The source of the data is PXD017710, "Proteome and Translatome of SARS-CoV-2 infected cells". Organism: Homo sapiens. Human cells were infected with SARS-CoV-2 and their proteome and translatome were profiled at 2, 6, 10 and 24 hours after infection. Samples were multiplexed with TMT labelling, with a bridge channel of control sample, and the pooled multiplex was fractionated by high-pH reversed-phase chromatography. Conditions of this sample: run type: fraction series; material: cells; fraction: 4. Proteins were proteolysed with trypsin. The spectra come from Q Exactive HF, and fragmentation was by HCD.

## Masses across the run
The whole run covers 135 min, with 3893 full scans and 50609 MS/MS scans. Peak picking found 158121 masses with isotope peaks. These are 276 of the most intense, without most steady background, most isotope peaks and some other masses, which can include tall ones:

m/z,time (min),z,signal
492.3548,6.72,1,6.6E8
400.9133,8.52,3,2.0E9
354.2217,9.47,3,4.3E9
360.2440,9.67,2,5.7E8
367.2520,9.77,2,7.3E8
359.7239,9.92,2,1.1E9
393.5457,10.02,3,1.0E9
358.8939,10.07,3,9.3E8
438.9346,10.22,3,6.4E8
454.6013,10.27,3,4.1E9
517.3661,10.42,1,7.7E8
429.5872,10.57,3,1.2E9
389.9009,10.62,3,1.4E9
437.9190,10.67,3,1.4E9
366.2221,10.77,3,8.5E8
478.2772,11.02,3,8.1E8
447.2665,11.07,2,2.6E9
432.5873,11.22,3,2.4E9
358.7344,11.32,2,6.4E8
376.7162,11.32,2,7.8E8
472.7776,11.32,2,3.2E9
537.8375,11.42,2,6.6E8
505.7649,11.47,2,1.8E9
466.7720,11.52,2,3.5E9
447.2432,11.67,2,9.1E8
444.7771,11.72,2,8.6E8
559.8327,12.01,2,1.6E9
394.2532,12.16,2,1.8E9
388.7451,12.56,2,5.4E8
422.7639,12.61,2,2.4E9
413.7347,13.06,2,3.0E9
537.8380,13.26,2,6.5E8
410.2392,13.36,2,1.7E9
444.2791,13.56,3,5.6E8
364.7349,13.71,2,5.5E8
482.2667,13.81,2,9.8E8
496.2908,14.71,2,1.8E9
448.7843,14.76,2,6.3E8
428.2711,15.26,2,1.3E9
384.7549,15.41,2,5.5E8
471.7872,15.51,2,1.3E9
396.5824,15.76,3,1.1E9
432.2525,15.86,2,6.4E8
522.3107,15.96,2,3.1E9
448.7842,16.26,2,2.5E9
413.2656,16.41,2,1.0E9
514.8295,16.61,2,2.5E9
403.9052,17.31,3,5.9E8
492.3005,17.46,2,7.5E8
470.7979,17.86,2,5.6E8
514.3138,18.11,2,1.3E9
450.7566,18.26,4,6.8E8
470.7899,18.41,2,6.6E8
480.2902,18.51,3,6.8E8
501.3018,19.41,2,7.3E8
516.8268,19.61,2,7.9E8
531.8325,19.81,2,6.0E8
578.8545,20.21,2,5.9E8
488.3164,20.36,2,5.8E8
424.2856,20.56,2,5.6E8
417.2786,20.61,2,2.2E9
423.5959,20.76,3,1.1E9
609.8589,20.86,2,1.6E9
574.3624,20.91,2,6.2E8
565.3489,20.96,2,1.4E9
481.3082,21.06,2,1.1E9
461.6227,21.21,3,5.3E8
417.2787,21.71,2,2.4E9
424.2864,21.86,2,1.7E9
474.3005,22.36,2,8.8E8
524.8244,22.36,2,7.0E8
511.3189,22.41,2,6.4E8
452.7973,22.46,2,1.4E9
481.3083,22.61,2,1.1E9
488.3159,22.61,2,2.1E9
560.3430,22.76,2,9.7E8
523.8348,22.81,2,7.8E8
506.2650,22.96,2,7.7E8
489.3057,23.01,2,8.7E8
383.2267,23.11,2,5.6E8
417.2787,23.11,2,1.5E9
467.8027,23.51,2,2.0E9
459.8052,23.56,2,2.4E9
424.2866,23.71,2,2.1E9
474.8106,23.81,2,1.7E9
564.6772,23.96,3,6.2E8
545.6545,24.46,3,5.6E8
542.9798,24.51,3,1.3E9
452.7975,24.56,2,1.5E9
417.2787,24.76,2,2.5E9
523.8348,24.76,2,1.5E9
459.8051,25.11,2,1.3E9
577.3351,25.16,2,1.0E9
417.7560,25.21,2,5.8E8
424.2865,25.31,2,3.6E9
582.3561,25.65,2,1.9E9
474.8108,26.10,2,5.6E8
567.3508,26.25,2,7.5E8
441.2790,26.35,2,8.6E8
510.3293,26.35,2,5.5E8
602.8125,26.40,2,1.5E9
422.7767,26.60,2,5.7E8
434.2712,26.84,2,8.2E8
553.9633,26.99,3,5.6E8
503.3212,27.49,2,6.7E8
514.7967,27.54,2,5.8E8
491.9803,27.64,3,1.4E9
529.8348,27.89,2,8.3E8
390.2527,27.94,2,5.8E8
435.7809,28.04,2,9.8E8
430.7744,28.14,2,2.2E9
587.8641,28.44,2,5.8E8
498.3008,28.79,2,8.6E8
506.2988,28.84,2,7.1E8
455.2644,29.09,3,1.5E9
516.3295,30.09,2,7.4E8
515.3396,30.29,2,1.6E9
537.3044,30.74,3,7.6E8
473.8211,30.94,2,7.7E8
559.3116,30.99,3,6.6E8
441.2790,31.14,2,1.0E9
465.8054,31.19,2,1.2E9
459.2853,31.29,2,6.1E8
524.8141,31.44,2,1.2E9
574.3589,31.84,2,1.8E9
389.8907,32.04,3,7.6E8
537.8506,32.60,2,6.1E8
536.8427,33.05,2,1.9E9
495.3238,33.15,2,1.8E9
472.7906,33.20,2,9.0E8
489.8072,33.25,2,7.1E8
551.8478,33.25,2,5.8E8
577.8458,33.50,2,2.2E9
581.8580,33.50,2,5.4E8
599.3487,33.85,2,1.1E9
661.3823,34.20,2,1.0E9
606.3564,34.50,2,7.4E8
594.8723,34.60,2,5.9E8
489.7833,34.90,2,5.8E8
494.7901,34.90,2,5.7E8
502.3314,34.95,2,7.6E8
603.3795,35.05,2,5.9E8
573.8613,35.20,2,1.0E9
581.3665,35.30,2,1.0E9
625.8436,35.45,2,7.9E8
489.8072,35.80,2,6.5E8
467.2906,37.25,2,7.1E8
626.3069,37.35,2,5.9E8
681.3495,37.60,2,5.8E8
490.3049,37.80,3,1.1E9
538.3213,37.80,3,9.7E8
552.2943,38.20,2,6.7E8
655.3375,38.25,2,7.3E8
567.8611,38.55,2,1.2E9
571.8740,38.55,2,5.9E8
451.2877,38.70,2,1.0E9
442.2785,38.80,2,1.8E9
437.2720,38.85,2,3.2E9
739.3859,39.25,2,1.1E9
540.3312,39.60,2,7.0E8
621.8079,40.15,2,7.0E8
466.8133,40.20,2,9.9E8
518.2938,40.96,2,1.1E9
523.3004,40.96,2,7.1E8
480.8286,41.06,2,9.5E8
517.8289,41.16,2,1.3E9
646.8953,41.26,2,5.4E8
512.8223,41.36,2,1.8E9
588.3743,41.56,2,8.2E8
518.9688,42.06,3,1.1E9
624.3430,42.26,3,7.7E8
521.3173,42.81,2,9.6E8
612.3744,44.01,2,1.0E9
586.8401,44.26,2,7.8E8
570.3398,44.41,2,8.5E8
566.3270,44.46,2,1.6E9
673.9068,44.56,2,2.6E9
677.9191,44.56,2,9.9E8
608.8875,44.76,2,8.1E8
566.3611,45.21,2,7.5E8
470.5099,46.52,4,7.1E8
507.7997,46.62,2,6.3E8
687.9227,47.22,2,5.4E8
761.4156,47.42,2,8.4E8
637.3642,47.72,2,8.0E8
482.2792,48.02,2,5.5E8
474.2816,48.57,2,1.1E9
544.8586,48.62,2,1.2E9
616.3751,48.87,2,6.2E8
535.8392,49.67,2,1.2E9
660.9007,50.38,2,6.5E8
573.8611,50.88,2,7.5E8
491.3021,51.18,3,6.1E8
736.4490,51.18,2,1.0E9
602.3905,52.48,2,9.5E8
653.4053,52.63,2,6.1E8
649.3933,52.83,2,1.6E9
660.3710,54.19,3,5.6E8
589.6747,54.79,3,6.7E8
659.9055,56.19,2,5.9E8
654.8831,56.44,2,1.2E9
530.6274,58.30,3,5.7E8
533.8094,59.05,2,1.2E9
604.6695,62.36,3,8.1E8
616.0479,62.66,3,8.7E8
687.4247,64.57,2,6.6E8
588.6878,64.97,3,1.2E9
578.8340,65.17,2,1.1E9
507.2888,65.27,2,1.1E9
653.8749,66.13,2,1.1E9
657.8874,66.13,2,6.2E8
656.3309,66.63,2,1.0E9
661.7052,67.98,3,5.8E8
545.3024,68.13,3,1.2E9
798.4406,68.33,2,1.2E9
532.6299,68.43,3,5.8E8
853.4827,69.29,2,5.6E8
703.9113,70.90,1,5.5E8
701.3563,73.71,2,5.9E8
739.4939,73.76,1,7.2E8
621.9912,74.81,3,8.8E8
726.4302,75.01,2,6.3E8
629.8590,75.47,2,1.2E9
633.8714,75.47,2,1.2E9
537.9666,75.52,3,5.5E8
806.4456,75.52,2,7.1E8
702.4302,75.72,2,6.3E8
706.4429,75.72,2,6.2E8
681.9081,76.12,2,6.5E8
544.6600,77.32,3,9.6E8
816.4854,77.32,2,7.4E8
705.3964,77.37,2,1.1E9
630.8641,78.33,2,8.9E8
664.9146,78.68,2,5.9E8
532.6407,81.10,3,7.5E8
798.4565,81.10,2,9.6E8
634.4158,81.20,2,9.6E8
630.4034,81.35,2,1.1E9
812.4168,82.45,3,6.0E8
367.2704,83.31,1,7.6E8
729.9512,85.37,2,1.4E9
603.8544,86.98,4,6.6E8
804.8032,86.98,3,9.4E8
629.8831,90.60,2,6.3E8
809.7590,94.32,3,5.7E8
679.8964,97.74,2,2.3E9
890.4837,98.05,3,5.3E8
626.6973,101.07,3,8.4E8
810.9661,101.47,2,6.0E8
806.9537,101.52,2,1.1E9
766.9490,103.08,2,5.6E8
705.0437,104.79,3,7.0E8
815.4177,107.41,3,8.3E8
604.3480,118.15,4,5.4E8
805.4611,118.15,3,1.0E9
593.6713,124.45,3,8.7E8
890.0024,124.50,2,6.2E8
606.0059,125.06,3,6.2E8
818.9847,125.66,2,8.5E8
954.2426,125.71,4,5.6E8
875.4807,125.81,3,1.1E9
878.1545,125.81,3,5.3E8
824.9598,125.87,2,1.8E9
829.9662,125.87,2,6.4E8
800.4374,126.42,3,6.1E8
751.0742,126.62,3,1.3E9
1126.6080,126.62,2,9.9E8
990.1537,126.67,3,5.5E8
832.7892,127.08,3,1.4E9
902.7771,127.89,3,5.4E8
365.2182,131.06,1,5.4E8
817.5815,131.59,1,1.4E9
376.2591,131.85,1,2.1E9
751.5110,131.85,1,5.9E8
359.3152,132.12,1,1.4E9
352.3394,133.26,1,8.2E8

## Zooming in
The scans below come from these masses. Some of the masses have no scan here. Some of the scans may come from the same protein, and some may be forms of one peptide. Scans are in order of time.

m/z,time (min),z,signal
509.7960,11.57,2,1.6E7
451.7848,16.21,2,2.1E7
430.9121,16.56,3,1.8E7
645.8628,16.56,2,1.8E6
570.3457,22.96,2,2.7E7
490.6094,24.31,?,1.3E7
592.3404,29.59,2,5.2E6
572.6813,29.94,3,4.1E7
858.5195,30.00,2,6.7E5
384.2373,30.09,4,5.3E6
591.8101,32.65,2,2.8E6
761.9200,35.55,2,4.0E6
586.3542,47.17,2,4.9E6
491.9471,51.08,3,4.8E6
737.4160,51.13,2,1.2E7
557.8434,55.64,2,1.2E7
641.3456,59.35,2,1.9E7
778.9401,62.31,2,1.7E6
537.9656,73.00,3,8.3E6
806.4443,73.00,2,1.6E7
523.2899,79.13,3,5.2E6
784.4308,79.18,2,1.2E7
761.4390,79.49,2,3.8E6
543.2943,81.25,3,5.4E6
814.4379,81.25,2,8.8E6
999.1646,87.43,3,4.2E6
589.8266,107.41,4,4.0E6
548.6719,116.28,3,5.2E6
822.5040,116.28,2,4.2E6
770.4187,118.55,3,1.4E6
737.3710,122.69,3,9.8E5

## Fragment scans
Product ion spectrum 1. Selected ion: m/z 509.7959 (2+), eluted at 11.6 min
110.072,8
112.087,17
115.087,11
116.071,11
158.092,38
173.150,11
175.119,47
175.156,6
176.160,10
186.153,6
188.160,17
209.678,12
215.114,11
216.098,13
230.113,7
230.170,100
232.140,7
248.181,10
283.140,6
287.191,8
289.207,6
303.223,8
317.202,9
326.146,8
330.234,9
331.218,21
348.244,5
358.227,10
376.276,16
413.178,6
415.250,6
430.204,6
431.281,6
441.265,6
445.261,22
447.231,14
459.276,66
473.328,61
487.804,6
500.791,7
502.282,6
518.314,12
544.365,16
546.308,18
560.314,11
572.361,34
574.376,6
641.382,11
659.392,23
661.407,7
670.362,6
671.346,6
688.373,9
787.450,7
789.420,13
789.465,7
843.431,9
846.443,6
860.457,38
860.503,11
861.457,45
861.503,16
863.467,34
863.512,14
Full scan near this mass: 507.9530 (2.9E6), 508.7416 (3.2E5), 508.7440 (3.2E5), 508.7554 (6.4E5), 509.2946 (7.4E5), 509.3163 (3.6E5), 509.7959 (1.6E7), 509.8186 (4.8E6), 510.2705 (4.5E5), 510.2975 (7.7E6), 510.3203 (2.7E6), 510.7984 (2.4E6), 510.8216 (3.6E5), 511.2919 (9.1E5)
Possible peptides:
1) [TMT6plex]-TQLSQGR, probability 0.99
From: Protein LSM14 homolog A (LSM14A, Q8ND56)
Annotated peaks:
cleaved tag: 230.170
b2: 459.276
y1: 175.119
y1-NH3: 158.092
b3: 572.361
b4: 659.392
b1: 331.218
immonium R-NH3: 112.087
a3: 544.365
y4: 447.231
b4-H2O: 641.382
y2-NH3: 215.114
y5: 560.314
y6: 688.373
a1: 303.223
b5: 787.450
y2: 232.140
precursor-H2O²⁺: 500.791
b2-H2O: 441.265
a2: 431.281
y6-H2O: 670.362
y4-NH3: 430.204
y6-NH3: 671.346

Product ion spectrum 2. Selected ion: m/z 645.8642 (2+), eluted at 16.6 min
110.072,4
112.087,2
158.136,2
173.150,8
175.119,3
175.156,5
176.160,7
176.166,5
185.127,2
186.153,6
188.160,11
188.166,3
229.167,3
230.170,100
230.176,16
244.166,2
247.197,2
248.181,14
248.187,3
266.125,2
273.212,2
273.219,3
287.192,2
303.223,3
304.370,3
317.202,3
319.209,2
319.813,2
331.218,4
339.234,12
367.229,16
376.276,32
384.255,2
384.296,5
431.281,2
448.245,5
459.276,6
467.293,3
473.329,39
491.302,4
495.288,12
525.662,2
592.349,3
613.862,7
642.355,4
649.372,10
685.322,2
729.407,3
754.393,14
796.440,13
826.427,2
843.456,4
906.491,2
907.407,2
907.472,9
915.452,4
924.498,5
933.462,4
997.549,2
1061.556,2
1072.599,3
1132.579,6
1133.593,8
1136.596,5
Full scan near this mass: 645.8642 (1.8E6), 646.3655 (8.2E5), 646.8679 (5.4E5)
Possible peptides:
1) [TMT6plex]-HQFGTDK[TMT6plex], probability 0.99
From: SR-related and CTD-associated factor 4 (SCAF4, O95104)
Annotated peaks:
cleaved tag: 230.170
y1: 376.276
b1: 367.229
y5: 796.440
b2: 495.288
a1: 339.234
y4: 649.372
y6-NH3: 907.472
y6: 924.498
b6: 915.452
immonium H: 110.072
b3: 642.355
y2: 491.302
a2: 467.293
y3: 592.349
y6-H2O: 906.491

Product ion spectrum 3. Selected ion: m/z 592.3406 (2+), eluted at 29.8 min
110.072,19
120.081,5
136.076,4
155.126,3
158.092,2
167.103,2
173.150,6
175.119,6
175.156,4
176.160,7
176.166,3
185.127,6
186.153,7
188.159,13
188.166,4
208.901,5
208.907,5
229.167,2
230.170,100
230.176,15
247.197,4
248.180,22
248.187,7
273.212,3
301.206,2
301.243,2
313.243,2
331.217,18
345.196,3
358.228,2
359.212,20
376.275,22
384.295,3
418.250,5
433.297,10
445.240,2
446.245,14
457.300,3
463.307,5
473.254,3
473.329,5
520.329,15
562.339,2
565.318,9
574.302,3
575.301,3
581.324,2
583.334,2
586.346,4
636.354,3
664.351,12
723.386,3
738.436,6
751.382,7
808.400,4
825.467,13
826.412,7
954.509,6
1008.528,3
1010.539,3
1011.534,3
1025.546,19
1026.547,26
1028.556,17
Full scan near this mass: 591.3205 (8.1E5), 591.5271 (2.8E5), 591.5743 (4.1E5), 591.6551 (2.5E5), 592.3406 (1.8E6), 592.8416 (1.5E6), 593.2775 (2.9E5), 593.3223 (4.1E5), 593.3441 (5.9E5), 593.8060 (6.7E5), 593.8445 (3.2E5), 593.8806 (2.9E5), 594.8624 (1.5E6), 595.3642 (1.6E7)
Possible peptides:
1) [TMT6plex]-ESFASGK[TMT6plex], probability 0.95
From: Butyrophilin subfamily 2 member A1 (BTN2A1, Q7KYR7) (or a close relative)
Annotated peaks:
cleaved tag: 230.170
y1: 376.275
b1: 359.212
a1: 331.217
y3: 520.329
b2: 446.245
y6: 825.467
b4: 664.351
y2: 433.297
a3: 565.318
b5: 751.382
y5: 738.436
immonium F: 120.081
a2: 418.250
b6: 808.400
b3-H2O: 575.301
a4: 636.354
a5: 723.386
precursor-H2O²⁺: 583.334

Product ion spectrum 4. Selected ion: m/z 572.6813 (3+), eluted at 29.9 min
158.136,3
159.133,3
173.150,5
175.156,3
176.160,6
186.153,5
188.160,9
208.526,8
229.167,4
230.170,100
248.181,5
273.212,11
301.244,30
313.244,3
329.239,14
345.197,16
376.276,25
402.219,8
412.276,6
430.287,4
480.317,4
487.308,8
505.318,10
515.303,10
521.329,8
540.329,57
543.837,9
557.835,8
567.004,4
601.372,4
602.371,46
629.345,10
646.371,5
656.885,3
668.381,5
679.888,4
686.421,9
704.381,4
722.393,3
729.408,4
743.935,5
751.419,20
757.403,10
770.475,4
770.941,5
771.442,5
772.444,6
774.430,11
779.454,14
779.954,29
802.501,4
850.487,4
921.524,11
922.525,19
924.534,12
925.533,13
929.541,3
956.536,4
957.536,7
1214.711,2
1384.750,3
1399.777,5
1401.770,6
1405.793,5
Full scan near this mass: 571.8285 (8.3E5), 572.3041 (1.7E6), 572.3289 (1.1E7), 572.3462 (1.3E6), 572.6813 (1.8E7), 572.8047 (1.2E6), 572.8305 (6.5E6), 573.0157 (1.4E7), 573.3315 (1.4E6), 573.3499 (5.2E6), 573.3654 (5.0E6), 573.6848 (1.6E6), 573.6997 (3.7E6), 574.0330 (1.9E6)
Possible peptides:
1) [TMT6plex]-DGLNQK[TMT6plex]PEK[TMT6plex], probability 0.99
From: Solute carrier family 15 member 1 (SLC15A1, P46059)
Annotated peaks:
cleaved tag: 230.170
y3: 602.371
y1: 376.276
b1: 345.197
b3: 515.303
y2: 505.318
b5: 757.403
b4: 629.345
y8²⁺: 686.421
a3: 487.308
b6²⁺: 557.835
b2: 402.219
y4²⁺: 480.317
a5: 729.408
precursor-NH3³⁺: 567.004
y6²⁺: 601.372

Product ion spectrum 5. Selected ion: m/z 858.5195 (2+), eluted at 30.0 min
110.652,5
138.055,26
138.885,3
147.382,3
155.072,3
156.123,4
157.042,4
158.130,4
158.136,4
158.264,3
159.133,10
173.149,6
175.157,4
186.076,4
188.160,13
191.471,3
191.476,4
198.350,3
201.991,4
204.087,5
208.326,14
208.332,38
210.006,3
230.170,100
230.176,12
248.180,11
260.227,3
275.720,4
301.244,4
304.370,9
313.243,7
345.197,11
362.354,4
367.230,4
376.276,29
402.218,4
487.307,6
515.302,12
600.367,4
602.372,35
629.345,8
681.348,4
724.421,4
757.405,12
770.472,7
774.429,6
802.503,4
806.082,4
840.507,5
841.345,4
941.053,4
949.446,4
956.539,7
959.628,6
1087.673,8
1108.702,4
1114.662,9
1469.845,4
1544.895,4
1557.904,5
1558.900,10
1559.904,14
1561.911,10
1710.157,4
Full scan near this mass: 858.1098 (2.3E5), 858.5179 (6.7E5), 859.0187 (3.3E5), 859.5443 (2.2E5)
The same neutral mass as scan 4, at another charge and at about the same time. Recurring here: that scan's b1, b2, b3, b4, b5, y1 and y3.
Possible peptides:
1) [TMT6plex]-DGLNQK[TMT6plex]PEK[TMT6plex], probability 0.99
From: Solute carrier family 15 member 1 (SLC15A1, P46059)
Annotated peaks:
cleaved tag: 230.170
y3: 602.372
y1: 376.276
b5: 757.405
b3: 515.302
b1: 345.197
b6: 1114.662
b4: 629.345
y4: 959.628
a3: 487.307
int(NQK[TMT6plex]): 600.367
b2: 402.218

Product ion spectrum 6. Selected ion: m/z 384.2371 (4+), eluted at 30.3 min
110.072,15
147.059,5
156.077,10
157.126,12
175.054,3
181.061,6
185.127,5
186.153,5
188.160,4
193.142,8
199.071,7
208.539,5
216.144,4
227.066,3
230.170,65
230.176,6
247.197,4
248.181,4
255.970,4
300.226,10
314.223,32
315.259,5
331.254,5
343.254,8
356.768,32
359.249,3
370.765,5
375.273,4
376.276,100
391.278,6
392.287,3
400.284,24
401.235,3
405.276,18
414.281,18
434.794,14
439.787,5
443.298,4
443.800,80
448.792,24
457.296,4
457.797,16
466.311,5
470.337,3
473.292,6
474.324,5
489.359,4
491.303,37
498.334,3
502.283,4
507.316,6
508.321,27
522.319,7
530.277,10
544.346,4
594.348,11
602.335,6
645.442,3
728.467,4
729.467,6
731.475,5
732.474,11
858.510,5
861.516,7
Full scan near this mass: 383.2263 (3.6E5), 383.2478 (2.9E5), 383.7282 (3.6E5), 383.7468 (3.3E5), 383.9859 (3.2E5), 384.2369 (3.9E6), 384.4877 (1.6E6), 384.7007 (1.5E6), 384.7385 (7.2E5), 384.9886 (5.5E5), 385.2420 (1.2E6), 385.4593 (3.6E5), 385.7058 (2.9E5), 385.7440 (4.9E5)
Possible peptides: none found

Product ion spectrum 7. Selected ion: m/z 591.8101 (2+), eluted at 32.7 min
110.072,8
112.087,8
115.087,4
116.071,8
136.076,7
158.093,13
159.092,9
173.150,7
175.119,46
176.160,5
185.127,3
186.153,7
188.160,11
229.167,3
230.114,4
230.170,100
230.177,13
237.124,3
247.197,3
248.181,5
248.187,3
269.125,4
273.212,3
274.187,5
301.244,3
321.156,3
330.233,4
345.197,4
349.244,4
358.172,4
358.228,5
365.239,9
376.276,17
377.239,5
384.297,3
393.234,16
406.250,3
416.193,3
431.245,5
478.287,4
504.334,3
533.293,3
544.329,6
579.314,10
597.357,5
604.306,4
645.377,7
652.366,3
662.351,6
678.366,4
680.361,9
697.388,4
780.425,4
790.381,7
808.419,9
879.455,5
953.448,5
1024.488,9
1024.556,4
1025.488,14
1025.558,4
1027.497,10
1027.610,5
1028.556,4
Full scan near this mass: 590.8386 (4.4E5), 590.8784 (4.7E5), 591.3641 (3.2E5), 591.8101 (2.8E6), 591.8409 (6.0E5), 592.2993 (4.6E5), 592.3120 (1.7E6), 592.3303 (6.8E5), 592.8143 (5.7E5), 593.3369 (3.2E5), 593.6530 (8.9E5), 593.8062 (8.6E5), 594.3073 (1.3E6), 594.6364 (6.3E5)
Possible peptides:
1) [TMT6plex]-YWTQAER, probability 0.99
From: Xaa-Pro aminopeptidase 2 (XPNPEP2, O43895)
Annotated peaks:
cleaved tag: 230.170
y1: 175.119
b1: 393.234
y1-NH3: 158.093
b2: 579.314
a1: 365.239
b4: 808.419
immonium W: 159.092
b3: 680.361
immonium R-NH3: 112.087
immonium Y: 136.076
y6: 790.381
b3-H2O: 662.351
b5: 879.455
y3-NH3: 358.172
a4: 780.425
y5: 604.306
int(WTQ): 416.193
a3: 652.366

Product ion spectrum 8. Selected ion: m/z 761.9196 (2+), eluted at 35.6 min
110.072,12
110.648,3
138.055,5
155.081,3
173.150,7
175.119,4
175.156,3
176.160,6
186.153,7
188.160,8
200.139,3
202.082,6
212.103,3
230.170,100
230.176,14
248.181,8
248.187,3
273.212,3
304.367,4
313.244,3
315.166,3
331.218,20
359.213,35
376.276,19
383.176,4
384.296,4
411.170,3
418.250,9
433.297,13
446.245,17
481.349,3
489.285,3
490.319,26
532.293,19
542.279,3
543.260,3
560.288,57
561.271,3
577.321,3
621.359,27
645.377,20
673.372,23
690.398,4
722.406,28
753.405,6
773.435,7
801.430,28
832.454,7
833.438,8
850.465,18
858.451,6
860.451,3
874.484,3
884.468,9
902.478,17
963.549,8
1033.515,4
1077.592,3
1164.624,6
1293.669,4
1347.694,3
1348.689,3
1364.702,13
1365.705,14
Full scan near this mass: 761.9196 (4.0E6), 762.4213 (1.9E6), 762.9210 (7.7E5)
Possible peptides:
1) [TMT6plex]-ESNIQTMGGK[TMT6plex], probability 0.99
From: Gastrotropin (FABP6, P51161)
Annotated peaks:
cleaved tag: 230.170
b3: 560.288
b1: 359.213
y5: 722.406
b5: 801.430
y4: 621.359
y3: 490.319
b4: 673.372
a4: 645.377
a1: 331.218
y1: 376.276
a3: 532.293
y6: 850.465
b2: 446.245
b6: 902.478
y2: 433.297
b6-H2O: 884.468
a2: 418.250
y6-NH3: 833.438
y7: 963.549
y6-H2O: 832.454
a5: 773.435
y9: 1164.624
precursor-NH3²⁺: 753.405
int(SN): 202.082
b7: 1033.515
y8: 1077.592
int(SNI): 315.166
a6: 874.484
b3-H2O: 542.279
b3-NH3: 543.260

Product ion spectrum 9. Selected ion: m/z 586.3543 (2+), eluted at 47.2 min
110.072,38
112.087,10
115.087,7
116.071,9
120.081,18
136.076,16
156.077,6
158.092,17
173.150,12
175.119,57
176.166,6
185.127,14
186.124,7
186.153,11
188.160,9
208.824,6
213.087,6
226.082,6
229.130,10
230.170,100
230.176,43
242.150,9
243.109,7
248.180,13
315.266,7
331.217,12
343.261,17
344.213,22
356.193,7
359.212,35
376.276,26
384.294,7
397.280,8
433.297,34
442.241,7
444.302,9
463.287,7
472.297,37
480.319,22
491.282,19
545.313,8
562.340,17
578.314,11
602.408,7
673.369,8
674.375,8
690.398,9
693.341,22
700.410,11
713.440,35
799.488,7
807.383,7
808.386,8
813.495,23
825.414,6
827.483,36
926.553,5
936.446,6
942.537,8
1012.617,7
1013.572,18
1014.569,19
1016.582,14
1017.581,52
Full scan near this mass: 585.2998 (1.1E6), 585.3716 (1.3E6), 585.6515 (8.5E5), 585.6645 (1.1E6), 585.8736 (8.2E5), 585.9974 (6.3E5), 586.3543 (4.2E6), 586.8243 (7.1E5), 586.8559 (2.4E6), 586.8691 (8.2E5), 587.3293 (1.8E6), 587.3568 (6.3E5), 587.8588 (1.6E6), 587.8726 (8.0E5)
Possible peptides:
1) [TMT6plex]-EILQNVAR, probability 0.99
From: Rapamycin-insensitive companion of mTOR (RICTOR, Q6R327)
Annotated peaks:
cleaved tag: 230.170
y1: 175.119
b2: 472.297
b5: 827.483
b1: 359.212
b4: 713.440
y7: 813.495
y1-NH3: 158.092
a1: 331.217
y6: 700.410
y2-NH3: 229.130
immonium R-NH3: 112.087
a2: 444.302
y4-NH3: 442.241
int(LQN): 356.193
a5: 799.488
b6: 926.553

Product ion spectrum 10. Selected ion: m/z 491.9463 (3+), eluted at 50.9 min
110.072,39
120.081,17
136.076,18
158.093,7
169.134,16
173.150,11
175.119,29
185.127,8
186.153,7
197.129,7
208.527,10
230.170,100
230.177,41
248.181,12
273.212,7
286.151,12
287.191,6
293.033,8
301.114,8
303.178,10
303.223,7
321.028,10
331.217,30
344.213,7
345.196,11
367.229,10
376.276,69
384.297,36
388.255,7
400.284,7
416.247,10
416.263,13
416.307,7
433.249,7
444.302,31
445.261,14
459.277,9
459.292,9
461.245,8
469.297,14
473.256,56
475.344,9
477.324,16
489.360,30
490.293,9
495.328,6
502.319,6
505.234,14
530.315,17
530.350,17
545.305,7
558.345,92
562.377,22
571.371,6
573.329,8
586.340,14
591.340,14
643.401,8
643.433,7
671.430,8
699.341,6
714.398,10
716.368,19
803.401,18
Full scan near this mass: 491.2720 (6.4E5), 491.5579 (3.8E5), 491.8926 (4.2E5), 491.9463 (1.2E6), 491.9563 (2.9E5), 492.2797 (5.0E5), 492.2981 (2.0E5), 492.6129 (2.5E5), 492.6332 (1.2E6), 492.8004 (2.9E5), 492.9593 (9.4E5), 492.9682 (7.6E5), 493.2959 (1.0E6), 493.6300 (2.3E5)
Possible peptides:
1) [TMT6plex]-TLNISGNEIQR, probability 0.99
From: E3 ubiquitin-protein ligase LRSAM1 (LRSAM1, Q6UWE0)
Annotated peaks:
cleaved tag: 230.170
b3: 558.345
b2: 444.302
b1: 331.217
y1: 175.119
y6: 716.368
y7: 803.401
a3: 530.350
y3: 416.263
y2-NH3: 286.151
y2: 303.178
int(GNE): 301.114
b4: 671.430
a2: 416.307
a4: 643.433
y1-NH3: 158.093
y4: 545.305
a1: 303.223
y6-NH3: 699.341
Probable co-eluting peptide: [TMT6plex]-GGEIQPVSVK[TMT6plex]/3 at m/z 491.30, with b2 344.213, y1 376.276, b3 473.256, y2 475.344, y3 562.377, b4 586.340, b5 714.398

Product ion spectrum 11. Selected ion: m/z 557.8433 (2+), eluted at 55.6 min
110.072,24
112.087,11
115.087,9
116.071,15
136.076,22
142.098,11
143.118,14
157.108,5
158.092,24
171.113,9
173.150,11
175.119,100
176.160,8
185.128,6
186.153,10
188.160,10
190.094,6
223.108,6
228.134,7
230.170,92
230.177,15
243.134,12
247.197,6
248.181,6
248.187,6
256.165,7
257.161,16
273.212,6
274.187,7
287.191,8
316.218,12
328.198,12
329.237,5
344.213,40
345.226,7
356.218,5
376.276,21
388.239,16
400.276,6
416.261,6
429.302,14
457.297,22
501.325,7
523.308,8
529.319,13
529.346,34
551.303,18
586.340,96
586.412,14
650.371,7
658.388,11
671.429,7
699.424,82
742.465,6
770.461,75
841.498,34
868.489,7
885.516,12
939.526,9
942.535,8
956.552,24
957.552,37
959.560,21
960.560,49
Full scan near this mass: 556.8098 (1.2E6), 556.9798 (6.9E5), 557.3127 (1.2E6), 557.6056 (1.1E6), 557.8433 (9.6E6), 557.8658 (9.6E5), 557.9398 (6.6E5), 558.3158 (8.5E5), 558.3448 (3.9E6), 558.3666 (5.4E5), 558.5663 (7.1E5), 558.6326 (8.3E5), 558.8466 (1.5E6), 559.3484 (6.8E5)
Possible peptides:
1) [TMT6plex]-NLELAAVR, probability 0.99
From: Enoyl-[acyl-carrier-protein] reductase, mitochondrial (MECR, Q9BV79)
Annotated peaks:
y1: 175.119
b3: 586.340
cleaved tag: 230.170
b4: 699.424
b5: 770.461
b1: 344.213
b6: 841.498
y5: 529.346
y1-NH3: 158.092
b2: 457.297
y2-NH3: 257.161
int(AV-CO): 143.118
a2: 429.302
a1: 316.218
y3-NH3: 328.198
int(LE): 243.134
immonium R-NH3: 112.087
y6: 658.388
int(AV): 171.113
a4: 671.429
y3: 345.226
y2: 274.187
int(LAA): 256.165
y4: 416.261
a5: 742.465
int(LA): 185.128
y1-H2O: 157.108
int(LEL): 356.218

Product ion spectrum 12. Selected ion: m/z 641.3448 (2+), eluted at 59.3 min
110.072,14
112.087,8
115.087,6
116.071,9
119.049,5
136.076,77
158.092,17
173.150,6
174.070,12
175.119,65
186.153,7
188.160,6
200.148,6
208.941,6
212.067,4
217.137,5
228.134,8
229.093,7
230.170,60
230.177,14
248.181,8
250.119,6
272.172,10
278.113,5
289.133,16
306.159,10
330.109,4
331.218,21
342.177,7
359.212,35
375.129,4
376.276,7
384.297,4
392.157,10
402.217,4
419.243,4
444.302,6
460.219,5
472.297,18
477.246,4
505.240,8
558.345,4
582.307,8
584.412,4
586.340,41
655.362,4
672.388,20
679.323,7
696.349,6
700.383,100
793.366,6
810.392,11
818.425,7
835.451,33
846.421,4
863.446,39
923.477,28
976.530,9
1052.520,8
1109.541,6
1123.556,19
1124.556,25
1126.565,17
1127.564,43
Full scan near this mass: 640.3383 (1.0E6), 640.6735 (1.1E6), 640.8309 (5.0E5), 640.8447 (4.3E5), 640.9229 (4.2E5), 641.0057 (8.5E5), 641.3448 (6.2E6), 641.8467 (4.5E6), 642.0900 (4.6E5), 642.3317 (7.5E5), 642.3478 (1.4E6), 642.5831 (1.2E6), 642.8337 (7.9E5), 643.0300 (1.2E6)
Possible peptides:
1) [TMT6plex]-ELNNYIMR, probability 0.99
From: Nucleolar protein 58 (NOP58, Q9Y2X3)
Annotated peaks:
b4: 700.383
immonium Y: 136.076
y1: 175.119
cleaved tag: 230.170
b3: 586.340
b5: 863.446
b1: 359.212
a5: 835.451
y7: 923.477
a1: 331.218
a4: 672.388
b2: 472.297
y1-NH3: 158.092
y2-NH3: 289.133
y6: 810.392
y2: 306.159
int(NNY): 392.157
b6: 976.530
int(LN): 228.134
y4: 582.307
int(LNNY): 505.240
immonium R-NH3: 112.087
int(LNN): 342.177
int(NN): 229.093
y5-NH3: 679.323
y5: 696.349
int(NY-CO): 250.119
a2: 444.302
y6-NH3: 793.366
int(NY): 278.113
a3: 558.345
y3: 419.243
b5-NH3: 846.421
y3-NH3: 402.217

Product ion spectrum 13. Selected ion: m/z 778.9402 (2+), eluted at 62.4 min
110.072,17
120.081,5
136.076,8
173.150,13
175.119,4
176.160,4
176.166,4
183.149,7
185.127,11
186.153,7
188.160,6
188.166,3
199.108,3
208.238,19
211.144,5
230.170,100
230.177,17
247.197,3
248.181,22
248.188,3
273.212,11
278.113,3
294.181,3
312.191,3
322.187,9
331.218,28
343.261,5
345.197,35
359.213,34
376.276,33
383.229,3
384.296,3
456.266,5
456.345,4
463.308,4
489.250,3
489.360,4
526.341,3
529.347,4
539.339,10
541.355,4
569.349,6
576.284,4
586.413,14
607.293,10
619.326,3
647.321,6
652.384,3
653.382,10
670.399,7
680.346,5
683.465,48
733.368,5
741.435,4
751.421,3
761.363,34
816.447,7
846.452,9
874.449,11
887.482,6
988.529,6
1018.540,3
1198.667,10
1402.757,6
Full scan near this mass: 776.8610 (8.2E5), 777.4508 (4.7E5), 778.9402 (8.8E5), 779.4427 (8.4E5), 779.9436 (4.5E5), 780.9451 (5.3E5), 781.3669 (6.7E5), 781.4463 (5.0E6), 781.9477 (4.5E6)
Possible peptides:
1) [TMT6plex]-EPLTAYNYK[TMT6plex], probability 0.99
From: Multiple inositol polyphosphate phosphatase 1 (MINPP1, Q9UNW1)
Annotated peaks:
cleaved tag: 230.170
b1: 359.213
y1: 376.276
a1: 331.218
y8: 1198.667
y3: 653.382
y2: 539.339
immonium Y: 136.076
b4: 670.399
y4: 816.447
y6: 988.529
y5: 887.482
b3: 569.349
b2: 456.266
a3: 541.355
b5: 741.435
int(PLT): 312.191
int(PLTA): 383.229
b7: 1018.540
b4-H2O: 652.384
int(PLT-H2O): 294.181

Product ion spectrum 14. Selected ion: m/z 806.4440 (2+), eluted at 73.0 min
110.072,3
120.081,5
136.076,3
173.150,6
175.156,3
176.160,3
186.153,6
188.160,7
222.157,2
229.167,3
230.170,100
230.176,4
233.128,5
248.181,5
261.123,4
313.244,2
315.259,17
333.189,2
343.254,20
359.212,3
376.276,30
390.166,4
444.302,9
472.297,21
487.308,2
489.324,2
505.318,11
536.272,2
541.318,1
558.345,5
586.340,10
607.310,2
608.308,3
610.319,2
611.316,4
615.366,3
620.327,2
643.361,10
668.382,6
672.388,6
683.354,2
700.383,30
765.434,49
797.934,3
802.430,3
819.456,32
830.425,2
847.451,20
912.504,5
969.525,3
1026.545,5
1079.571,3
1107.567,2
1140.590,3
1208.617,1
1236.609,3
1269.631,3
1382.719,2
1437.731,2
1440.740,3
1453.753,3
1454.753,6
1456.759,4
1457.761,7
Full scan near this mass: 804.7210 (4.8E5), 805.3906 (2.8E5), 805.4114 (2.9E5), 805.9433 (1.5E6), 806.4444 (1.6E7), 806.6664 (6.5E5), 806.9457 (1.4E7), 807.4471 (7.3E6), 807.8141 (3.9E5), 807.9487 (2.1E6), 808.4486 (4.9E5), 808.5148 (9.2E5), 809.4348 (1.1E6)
Possible peptides:
1) [TMT6plex]-LENGGFPYEK[TMT6plex], probability 0.99
From: Migration and invasion enhancer 1 (MIEN1, Q9BRT3)
Annotated peaks:
cleaved tag: 230.170
y4: 765.434
a6: 819.456
y1: 376.276
b5: 700.383
b2: 472.297
b6: 847.451
b1: 343.254
a1: 315.259
y2: 505.318
b3: 586.340
b4: 643.361
a2: 444.302
y3: 668.382
a5: 672.388
y7: 1026.545
y5: 912.504
immonium F: 120.081
int(PY-CO): 233.128
a3: 558.345
int(PYE): 390.166
int(PY): 261.123
b9: 1236.609
y6: 969.525
y9: 1269.631
immonium Y: 136.076
y8: 1140.590
precursor-NH3²⁺: 797.934
a8: 1079.571
a4: 615.366
y2-H2O: 487.308
b8: 1107.567
b6-NH3: 830.425
b5-NH3: 683.354
a9: 1208.617

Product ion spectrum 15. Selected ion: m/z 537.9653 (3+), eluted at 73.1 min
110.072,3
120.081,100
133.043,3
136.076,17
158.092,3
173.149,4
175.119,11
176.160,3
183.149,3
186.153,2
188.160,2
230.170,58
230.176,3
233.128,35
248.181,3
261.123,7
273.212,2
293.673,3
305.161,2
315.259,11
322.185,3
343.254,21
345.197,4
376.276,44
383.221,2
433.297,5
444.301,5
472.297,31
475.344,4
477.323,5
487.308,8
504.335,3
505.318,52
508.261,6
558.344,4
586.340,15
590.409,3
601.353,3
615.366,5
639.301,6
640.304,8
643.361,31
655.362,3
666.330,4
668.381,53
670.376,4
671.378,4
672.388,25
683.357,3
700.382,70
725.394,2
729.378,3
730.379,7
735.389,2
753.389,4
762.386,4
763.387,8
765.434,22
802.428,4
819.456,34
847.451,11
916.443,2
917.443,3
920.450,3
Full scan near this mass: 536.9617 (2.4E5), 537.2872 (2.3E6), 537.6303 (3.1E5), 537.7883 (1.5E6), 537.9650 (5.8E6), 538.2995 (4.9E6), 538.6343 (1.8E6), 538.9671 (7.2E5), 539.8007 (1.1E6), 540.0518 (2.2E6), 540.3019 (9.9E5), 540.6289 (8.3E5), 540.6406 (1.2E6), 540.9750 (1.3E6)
Same neutral mass as scan 14, at another charge and at about the same time. Shared peaks include that scan's b3, b4, b5, b6, y1, y2, y3 and y4.
Possible peptides:
1) [TMT6plex]-LENGGFPYEK[TMT6plex], probability 0.99
From: Migration and invasion enhancer 1 (MIEN1, Q9BRT3)
Annotated peaks:
immonium F: 120.081
b5: 700.382
cleaved tag: 230.170
y3: 668.381
y2: 505.318
y1: 376.276
int(PY-CO): 233.128
a6: 819.456
b2: 472.297
b4: 643.361
a5: 672.388
y4: 765.434
b1: 343.254
immonium Y: 136.076
b3: 586.340
b6: 847.451
a1: 315.259
y2-H2O: 487.308
int(PY): 261.123
a2: 444.301
a4: 615.366
a3: 558.344
b5-NH3: 683.357
y4²⁺: 383.221

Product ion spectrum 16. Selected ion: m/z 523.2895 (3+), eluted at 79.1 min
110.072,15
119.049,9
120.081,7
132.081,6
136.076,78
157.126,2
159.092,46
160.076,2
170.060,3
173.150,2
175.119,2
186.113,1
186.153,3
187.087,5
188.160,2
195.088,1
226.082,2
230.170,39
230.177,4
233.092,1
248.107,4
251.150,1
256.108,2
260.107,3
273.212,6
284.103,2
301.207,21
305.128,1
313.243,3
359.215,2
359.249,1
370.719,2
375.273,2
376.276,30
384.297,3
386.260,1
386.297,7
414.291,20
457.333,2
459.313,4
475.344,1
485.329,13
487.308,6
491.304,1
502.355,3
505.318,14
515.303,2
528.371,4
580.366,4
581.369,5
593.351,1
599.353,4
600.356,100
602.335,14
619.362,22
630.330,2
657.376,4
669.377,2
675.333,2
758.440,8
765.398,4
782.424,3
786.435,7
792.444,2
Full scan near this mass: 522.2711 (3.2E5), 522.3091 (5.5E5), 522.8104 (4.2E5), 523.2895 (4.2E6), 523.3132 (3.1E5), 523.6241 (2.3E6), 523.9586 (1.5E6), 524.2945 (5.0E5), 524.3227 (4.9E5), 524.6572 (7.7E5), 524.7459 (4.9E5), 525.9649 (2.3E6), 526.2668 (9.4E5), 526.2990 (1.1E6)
Possible peptides:
1) [TMT6plex]-AIADWYNEK[TMT6plex], probability 0.99
From: RNA-binding protein RO60 (RO60, P10155)
Annotated peaks:
b4: 600.356
immonium Y: 136.076
immonium W: 159.092
cleaved tag: 230.170
y1: 376.276
y3: 619.362
b1: 301.207
b2: 414.291
y2: 505.318
y3-NH3: 602.335
b3: 485.329
a5: 758.440
b5: 786.435
a2: 386.297
a1: 273.212
y2-H2O: 487.308
y4-NH3: 765.398
y4: 782.424
a3: 457.333
y1-NH3: 359.249

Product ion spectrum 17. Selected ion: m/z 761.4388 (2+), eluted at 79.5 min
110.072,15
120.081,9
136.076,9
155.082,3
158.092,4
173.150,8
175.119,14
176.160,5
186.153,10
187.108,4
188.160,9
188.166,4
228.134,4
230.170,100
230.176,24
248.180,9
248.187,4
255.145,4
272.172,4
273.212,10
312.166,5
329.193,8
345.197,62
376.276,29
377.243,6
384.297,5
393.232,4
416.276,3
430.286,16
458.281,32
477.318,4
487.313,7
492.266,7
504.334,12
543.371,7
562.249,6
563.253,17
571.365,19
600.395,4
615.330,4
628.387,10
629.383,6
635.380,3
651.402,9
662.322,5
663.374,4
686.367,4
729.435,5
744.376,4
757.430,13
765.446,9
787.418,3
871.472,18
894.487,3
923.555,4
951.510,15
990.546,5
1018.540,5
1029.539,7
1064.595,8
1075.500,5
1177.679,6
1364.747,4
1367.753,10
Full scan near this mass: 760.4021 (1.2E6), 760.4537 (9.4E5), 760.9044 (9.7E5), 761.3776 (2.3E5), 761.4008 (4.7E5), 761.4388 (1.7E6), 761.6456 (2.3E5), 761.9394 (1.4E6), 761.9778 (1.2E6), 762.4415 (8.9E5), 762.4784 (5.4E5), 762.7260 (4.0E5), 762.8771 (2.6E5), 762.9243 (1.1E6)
Possible peptides:
1) [TMT6plex]-DLLGENFQK[TMT6plex], probability 0.99
From: E3 ubiquitin-protein ligase ZNF598 (ZNF598, Q86UK7)
Annotated peaks:
cleaved tag: 230.170
b1: 345.197
b2: 458.281
y1: 376.276
b3: 571.365
b6: 871.472
a2: 430.286
y6: 951.510
b5: 757.430
y2: 504.334
b4: 628.387
y3: 651.402
y4: 765.446
immonium F: 120.081
y7: 1064.595
a3: 543.371
y8: 1177.679
a5: 729.435
a7: 990.546
b7: 1018.540
a4: 600.395
y5: 894.487

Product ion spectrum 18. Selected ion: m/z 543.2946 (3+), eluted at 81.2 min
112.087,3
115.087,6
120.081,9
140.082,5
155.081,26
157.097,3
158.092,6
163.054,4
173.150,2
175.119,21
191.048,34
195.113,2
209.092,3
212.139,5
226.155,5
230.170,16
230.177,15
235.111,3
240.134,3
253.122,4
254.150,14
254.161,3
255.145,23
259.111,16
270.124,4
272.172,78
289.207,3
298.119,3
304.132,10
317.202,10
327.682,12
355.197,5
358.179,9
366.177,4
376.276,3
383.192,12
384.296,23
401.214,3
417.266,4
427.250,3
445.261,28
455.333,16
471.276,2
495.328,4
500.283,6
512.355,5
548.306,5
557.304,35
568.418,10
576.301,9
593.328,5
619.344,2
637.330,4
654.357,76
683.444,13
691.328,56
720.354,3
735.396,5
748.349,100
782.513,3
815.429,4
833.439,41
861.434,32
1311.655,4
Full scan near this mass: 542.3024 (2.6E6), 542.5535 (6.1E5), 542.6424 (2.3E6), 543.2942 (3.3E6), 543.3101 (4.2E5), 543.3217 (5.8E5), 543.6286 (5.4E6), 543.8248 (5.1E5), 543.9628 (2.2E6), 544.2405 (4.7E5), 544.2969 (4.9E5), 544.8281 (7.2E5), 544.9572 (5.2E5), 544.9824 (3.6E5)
Possible peptides:
1) [TMT6plex]-SQMDGLIPGVEPR, probability 0.99
From: Nucleolar protein 58 (NOP58, Q9Y2X3)
Annotated peaks:
b5: 748.349
y2: 272.172
y6: 654.357
b4: 691.328
a6: 833.439
y5: 557.304
b6: 861.434
b2: 445.261
int(PG): 155.081
y2-NH3: 255.145
y1: 175.119
cleaved tag: 230.170
int(PGV): 254.150
y6²⁺: 327.682
int(PGVE): 383.192
b1: 317.202
b3: 576.301
y1-NH3: 158.092
y4: 500.283
a3: 548.306
a2: 417.266
y6-NH3: 637.330
y2-H2O: 254.161
a5: 720.354
int(GV): 157.097
immonium R-NH3: 112.087
a1: 289.207
y3: 401.214
b2-H2O: 427.250

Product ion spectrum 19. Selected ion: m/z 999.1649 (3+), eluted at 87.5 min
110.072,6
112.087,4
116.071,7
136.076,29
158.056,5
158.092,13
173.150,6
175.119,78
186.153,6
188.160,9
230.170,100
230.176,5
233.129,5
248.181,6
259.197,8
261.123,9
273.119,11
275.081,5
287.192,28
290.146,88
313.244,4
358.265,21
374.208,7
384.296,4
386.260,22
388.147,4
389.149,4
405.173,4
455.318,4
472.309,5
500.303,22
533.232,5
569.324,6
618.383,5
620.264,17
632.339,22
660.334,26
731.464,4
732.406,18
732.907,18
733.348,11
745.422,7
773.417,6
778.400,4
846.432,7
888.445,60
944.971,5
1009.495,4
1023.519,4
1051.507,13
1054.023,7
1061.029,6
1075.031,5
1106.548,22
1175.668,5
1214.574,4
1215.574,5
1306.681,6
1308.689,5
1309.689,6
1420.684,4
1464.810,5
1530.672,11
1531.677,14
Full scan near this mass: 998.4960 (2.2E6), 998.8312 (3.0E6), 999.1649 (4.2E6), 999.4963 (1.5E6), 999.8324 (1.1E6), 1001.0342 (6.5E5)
Possible peptides: unknown

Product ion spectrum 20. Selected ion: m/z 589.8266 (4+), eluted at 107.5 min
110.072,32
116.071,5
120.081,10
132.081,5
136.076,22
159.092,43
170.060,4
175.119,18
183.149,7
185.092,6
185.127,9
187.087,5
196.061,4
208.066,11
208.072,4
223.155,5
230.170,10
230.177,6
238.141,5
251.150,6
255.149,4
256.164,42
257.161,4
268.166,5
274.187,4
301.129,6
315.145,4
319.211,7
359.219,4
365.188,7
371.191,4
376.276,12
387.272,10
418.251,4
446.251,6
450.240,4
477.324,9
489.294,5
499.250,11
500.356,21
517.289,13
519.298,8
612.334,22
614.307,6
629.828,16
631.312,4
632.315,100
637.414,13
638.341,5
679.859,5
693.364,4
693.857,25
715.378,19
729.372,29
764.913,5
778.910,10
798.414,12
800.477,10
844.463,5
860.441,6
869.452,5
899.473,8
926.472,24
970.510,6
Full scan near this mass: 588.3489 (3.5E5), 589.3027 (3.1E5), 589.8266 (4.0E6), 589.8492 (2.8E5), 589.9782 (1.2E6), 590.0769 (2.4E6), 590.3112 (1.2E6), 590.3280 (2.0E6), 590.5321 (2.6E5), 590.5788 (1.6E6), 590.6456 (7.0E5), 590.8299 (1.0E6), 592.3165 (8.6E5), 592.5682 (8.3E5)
Possible peptides:
1) [TMT6plex]-TSTPLDREEQAVYHLLVR, probability 0.99
From: Protocadherin Fat 1 (FAT1, Q14517)
Annotated peaks:
immonium H: 110.072
b11²⁺: 729.372
b10²⁺: 693.857
immonium Y: 136.076
y4: 500.356
y1: 175.119
b9²⁺: 629.828
y5: 637.414
cleaved tag: 230.170
y3: 387.272
y6: 800.477
b12²⁺: 778.910
b3: 519.298
y5²⁺: 319.211
b13²⁺: 860.441
b6: 844.463
y2-NH3: 257.161
y2: 274.187
b2: 418.251

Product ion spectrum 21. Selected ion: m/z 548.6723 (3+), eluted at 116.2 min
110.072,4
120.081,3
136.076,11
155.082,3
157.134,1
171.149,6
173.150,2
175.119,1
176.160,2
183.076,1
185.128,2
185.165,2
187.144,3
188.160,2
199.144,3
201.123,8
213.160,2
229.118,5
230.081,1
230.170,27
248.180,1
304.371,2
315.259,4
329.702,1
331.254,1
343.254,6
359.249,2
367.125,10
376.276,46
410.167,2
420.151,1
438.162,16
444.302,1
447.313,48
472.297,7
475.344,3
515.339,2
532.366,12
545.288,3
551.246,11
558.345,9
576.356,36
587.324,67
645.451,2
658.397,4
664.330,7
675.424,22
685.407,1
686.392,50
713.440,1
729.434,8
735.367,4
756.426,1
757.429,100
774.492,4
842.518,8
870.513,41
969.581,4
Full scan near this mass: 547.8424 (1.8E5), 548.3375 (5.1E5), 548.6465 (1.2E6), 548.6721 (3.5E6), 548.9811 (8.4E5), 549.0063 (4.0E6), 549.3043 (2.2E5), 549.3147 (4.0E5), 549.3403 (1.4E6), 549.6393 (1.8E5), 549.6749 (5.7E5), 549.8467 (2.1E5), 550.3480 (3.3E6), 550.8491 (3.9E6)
Possible peptides:
1) [TMT6plex]-LEDVALVVEAK[TMT6plex], probability 0.99
From: Xaa-Pro aminopeptidase 2 (XPNPEP2, O43895)
Annotated peaks:
b5: 757.429
b3: 587.324
b4: 686.392
y2: 447.313
y1: 376.276
b6: 870.513
y3: 576.356
cleaved tag: 230.170
y4: 675.424
y3-H2O: 558.345
int(VE-CO): 201.123
a6: 842.518
a5: 729.434
b2: 472.297
int(VV-CO): 171.149
b1: 343.254
int(VE): 229.118
b7: 969.581
y5: 774.492
a1: 315.259
y4-NH3: 658.397
int(VV): 199.144
int(LV-CO): 185.165
int(LV): 213.160
y1-NH3: 359.249
int(AL): 185.128
a2: 444.302
int(AL-CO): 157.134
y4-NH3²⁺: 329.702

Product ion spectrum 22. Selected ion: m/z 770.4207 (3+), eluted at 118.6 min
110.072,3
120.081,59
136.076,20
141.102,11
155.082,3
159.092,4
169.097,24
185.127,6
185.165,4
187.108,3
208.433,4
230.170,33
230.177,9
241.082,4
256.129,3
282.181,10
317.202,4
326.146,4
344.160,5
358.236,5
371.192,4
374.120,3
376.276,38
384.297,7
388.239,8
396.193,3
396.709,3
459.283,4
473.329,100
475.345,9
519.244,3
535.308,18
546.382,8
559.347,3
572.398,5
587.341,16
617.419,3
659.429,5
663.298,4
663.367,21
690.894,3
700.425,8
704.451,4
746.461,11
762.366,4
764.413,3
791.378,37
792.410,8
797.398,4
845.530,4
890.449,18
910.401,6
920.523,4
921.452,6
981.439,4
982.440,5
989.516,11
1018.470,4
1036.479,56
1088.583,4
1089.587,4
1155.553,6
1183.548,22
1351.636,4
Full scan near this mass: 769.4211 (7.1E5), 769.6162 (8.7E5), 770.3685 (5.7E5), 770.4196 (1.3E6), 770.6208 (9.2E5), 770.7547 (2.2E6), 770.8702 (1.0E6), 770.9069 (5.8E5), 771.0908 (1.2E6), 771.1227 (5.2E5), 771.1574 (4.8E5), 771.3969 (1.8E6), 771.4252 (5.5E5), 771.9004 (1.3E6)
Possible peptides:
1) [TMT6plex]-SAFQEEDFPALVSSVPK[TMT6plex], probability 0.99
From: E3 ubiquitin-protein ligase ZNF598 (ZNF598, Q86UK7)
Annotated peaks:
y2: 473.329
immonium F: 120.081
b7: 1036.479
y1: 376.276
cleaved tag: 230.170
int(PA): 169.097
b8: 1183.548
b4: 663.367
b3: 535.308
int(PA-CO): 141.102
y5: 746.461
int(PAL): 282.181
b2: 388.239
b5: 792.410
a8: 1155.553
int(AL): 185.127
b6: 921.452
y4: 659.429
y3: 572.398
int(SSVP): 371.192
b7-H2O: 1018.470
y6: 845.530
b1: 317.202
b10: 1351.636
int(VS): 187.108
int(EED): 374.120
precursor-H2O³⁺: 764.413

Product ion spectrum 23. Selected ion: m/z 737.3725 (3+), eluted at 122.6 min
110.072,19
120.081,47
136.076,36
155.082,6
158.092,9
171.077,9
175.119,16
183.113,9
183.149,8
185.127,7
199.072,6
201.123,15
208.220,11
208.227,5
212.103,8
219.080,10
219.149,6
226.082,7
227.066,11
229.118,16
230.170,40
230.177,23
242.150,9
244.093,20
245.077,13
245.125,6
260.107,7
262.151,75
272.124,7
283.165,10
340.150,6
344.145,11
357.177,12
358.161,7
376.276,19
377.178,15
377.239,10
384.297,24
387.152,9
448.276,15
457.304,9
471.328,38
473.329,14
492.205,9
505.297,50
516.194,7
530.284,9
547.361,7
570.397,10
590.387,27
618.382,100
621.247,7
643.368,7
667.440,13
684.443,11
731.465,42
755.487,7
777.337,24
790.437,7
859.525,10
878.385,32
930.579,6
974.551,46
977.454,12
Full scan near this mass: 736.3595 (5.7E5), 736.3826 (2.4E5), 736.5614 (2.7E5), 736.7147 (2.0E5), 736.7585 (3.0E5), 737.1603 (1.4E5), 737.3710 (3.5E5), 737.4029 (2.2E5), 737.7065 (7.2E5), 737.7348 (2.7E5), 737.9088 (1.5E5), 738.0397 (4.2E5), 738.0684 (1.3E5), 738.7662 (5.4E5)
Possible peptides:
1) [TMT6plex]-FAGLLQDMQVTGVEDDSR, probability 0.99
From: Protein CLEC16A (CLEC16A, Q2KHT3)
Annotated peaks:
b4: 618.382
y2: 262.151
b3: 505.297
immonium F: 120.081
b7: 974.551
b5: 731.465
cleaved tag: 230.170
y8: 878.385
a4: 590.387
y7: 777.337
int(QD): 244.093
y1: 175.119
int(VE): 229.118
y3: 377.178
int(VT): 201.123
b2: 448.276
int(ED): 245.077
y9: 977.454
int(LQD): 357.177
int(ED-H2O): 227.066
int(VED): 344.145
b1: 377.239
b6: 859.525
int(LQ): 242.150
y1-NH3: 158.092
y4: 492.205
int(VT-H2O): 183.113
y5: 621.247
int(MQ): 260.107
y2-NH3: 245.125

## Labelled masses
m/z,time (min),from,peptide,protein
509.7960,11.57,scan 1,[TMT6plex]-TQLSQGR,LSM14A
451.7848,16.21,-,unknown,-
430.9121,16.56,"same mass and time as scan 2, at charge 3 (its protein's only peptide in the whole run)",[TMT6plex]-HQFGTDK[TMT6plex],SCAF4 (rests on one peptide)
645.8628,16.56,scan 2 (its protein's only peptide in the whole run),[TMT6plex]-HQFGTDK[TMT6plex],SCAF4 (rests on one peptide)
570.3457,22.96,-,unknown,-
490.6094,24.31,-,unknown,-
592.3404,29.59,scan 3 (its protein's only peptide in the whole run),[TMT6plex]-ESFASGK[TMT6plex],BTN2A1 (or a close relative) (rests on one peptide)
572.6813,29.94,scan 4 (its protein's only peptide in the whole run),[TMT6plex]-DGLNQK[TMT6plex]PEK[TMT6plex],SLC15A1 (rests on one peptide)
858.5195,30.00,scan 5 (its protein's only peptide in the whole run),[TMT6plex]-DGLNQK[TMT6plex]PEK[TMT6plex],SLC15A1 (rests on one peptide)
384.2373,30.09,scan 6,unknown,-
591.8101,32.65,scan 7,[TMT6plex]-YWTQAER,XPNPEP2
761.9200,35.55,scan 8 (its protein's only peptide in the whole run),[TMT6plex]-ESNIQTMGGK[TMT6plex],FABP6 (rests on one peptide)
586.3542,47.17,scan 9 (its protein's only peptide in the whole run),[TMT6plex]-EILQNVAR,RICTOR (rests on one peptide)
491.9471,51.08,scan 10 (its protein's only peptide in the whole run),[TMT6plex]-TLNISGNEIQR,LRSAM1 (rests on one peptide)
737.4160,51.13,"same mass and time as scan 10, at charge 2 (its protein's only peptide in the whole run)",[TMT6plex]-TLNISGNEIQR,LRSAM1 (rests on one peptide)
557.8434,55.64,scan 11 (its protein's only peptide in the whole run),[TMT6plex]-NLELAAVR,MECR (rests on one peptide)
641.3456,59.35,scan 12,[TMT6plex]-ELNNYIMR,NOP58
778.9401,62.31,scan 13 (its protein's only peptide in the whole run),[TMT6plex]-EPLTAYNYK[TMT6plex],MINPP1 (rests on one peptide)
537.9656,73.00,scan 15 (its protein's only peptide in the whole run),[TMT6plex]-LENGGFPYEK[TMT6plex],MIEN1 (rests on one peptide)
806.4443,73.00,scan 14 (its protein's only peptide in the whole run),[TMT6plex]-LENGGFPYEK[TMT6plex],MIEN1 (rests on one peptide)
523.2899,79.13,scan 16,[TMT6plex]-AIADWYNEK[TMT6plex],RO60
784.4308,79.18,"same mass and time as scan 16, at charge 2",[TMT6plex]-AIADWYNEK[TMT6plex],RO60
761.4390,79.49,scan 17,[TMT6plex]-DLLGENFQK[TMT6plex],ZNF598
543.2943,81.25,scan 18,[TMT6plex]-SQMDGLIPGVEPR,NOP58
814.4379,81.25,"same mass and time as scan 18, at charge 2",[TMT6plex]-SQMDGLIPGVEPR,NOP58
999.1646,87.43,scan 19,unknown,-
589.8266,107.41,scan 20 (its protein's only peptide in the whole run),[TMT6plex]-TSTPLDREEQAVYHLLVR,FAT1 (rests on one peptide)
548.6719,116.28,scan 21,[TMT6plex]-LEDVALVVEAK[TMT6plex],XPNPEP2
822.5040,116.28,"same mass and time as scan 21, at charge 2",[TMT6plex]-LEDVALVVEAK[TMT6plex],XPNPEP2
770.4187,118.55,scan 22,[TMT6plex]-SAFQEEDFPALVSSVPK[TMT6plex],ZNF598
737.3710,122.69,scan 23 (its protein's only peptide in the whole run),[TMT6plex]-FAGLLQDMQVTGVEDDSR,CLEC16A (rests on one peptide)

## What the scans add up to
- Scans 7 and 21: 2 peptides of Xaa-Pro aminopeptidase 2 (XPNPEP2, O43895). These scans cover residues 117-123 and 568-578 of its 674 residues.
- Scans 12 and 18: 2 peptides of Nucleolar protein 58 (NOP58, Q9Y2X3). These scans cover residues 121-133 and 175-182 of its 529 residues.
- Scans 17 and 22: 2 peptides of E3 ubiquitin-protein ligase ZNF598 (ZNF598, Q86UK7). These scans cover residues 479-495 and 801-809 of its 904 residues.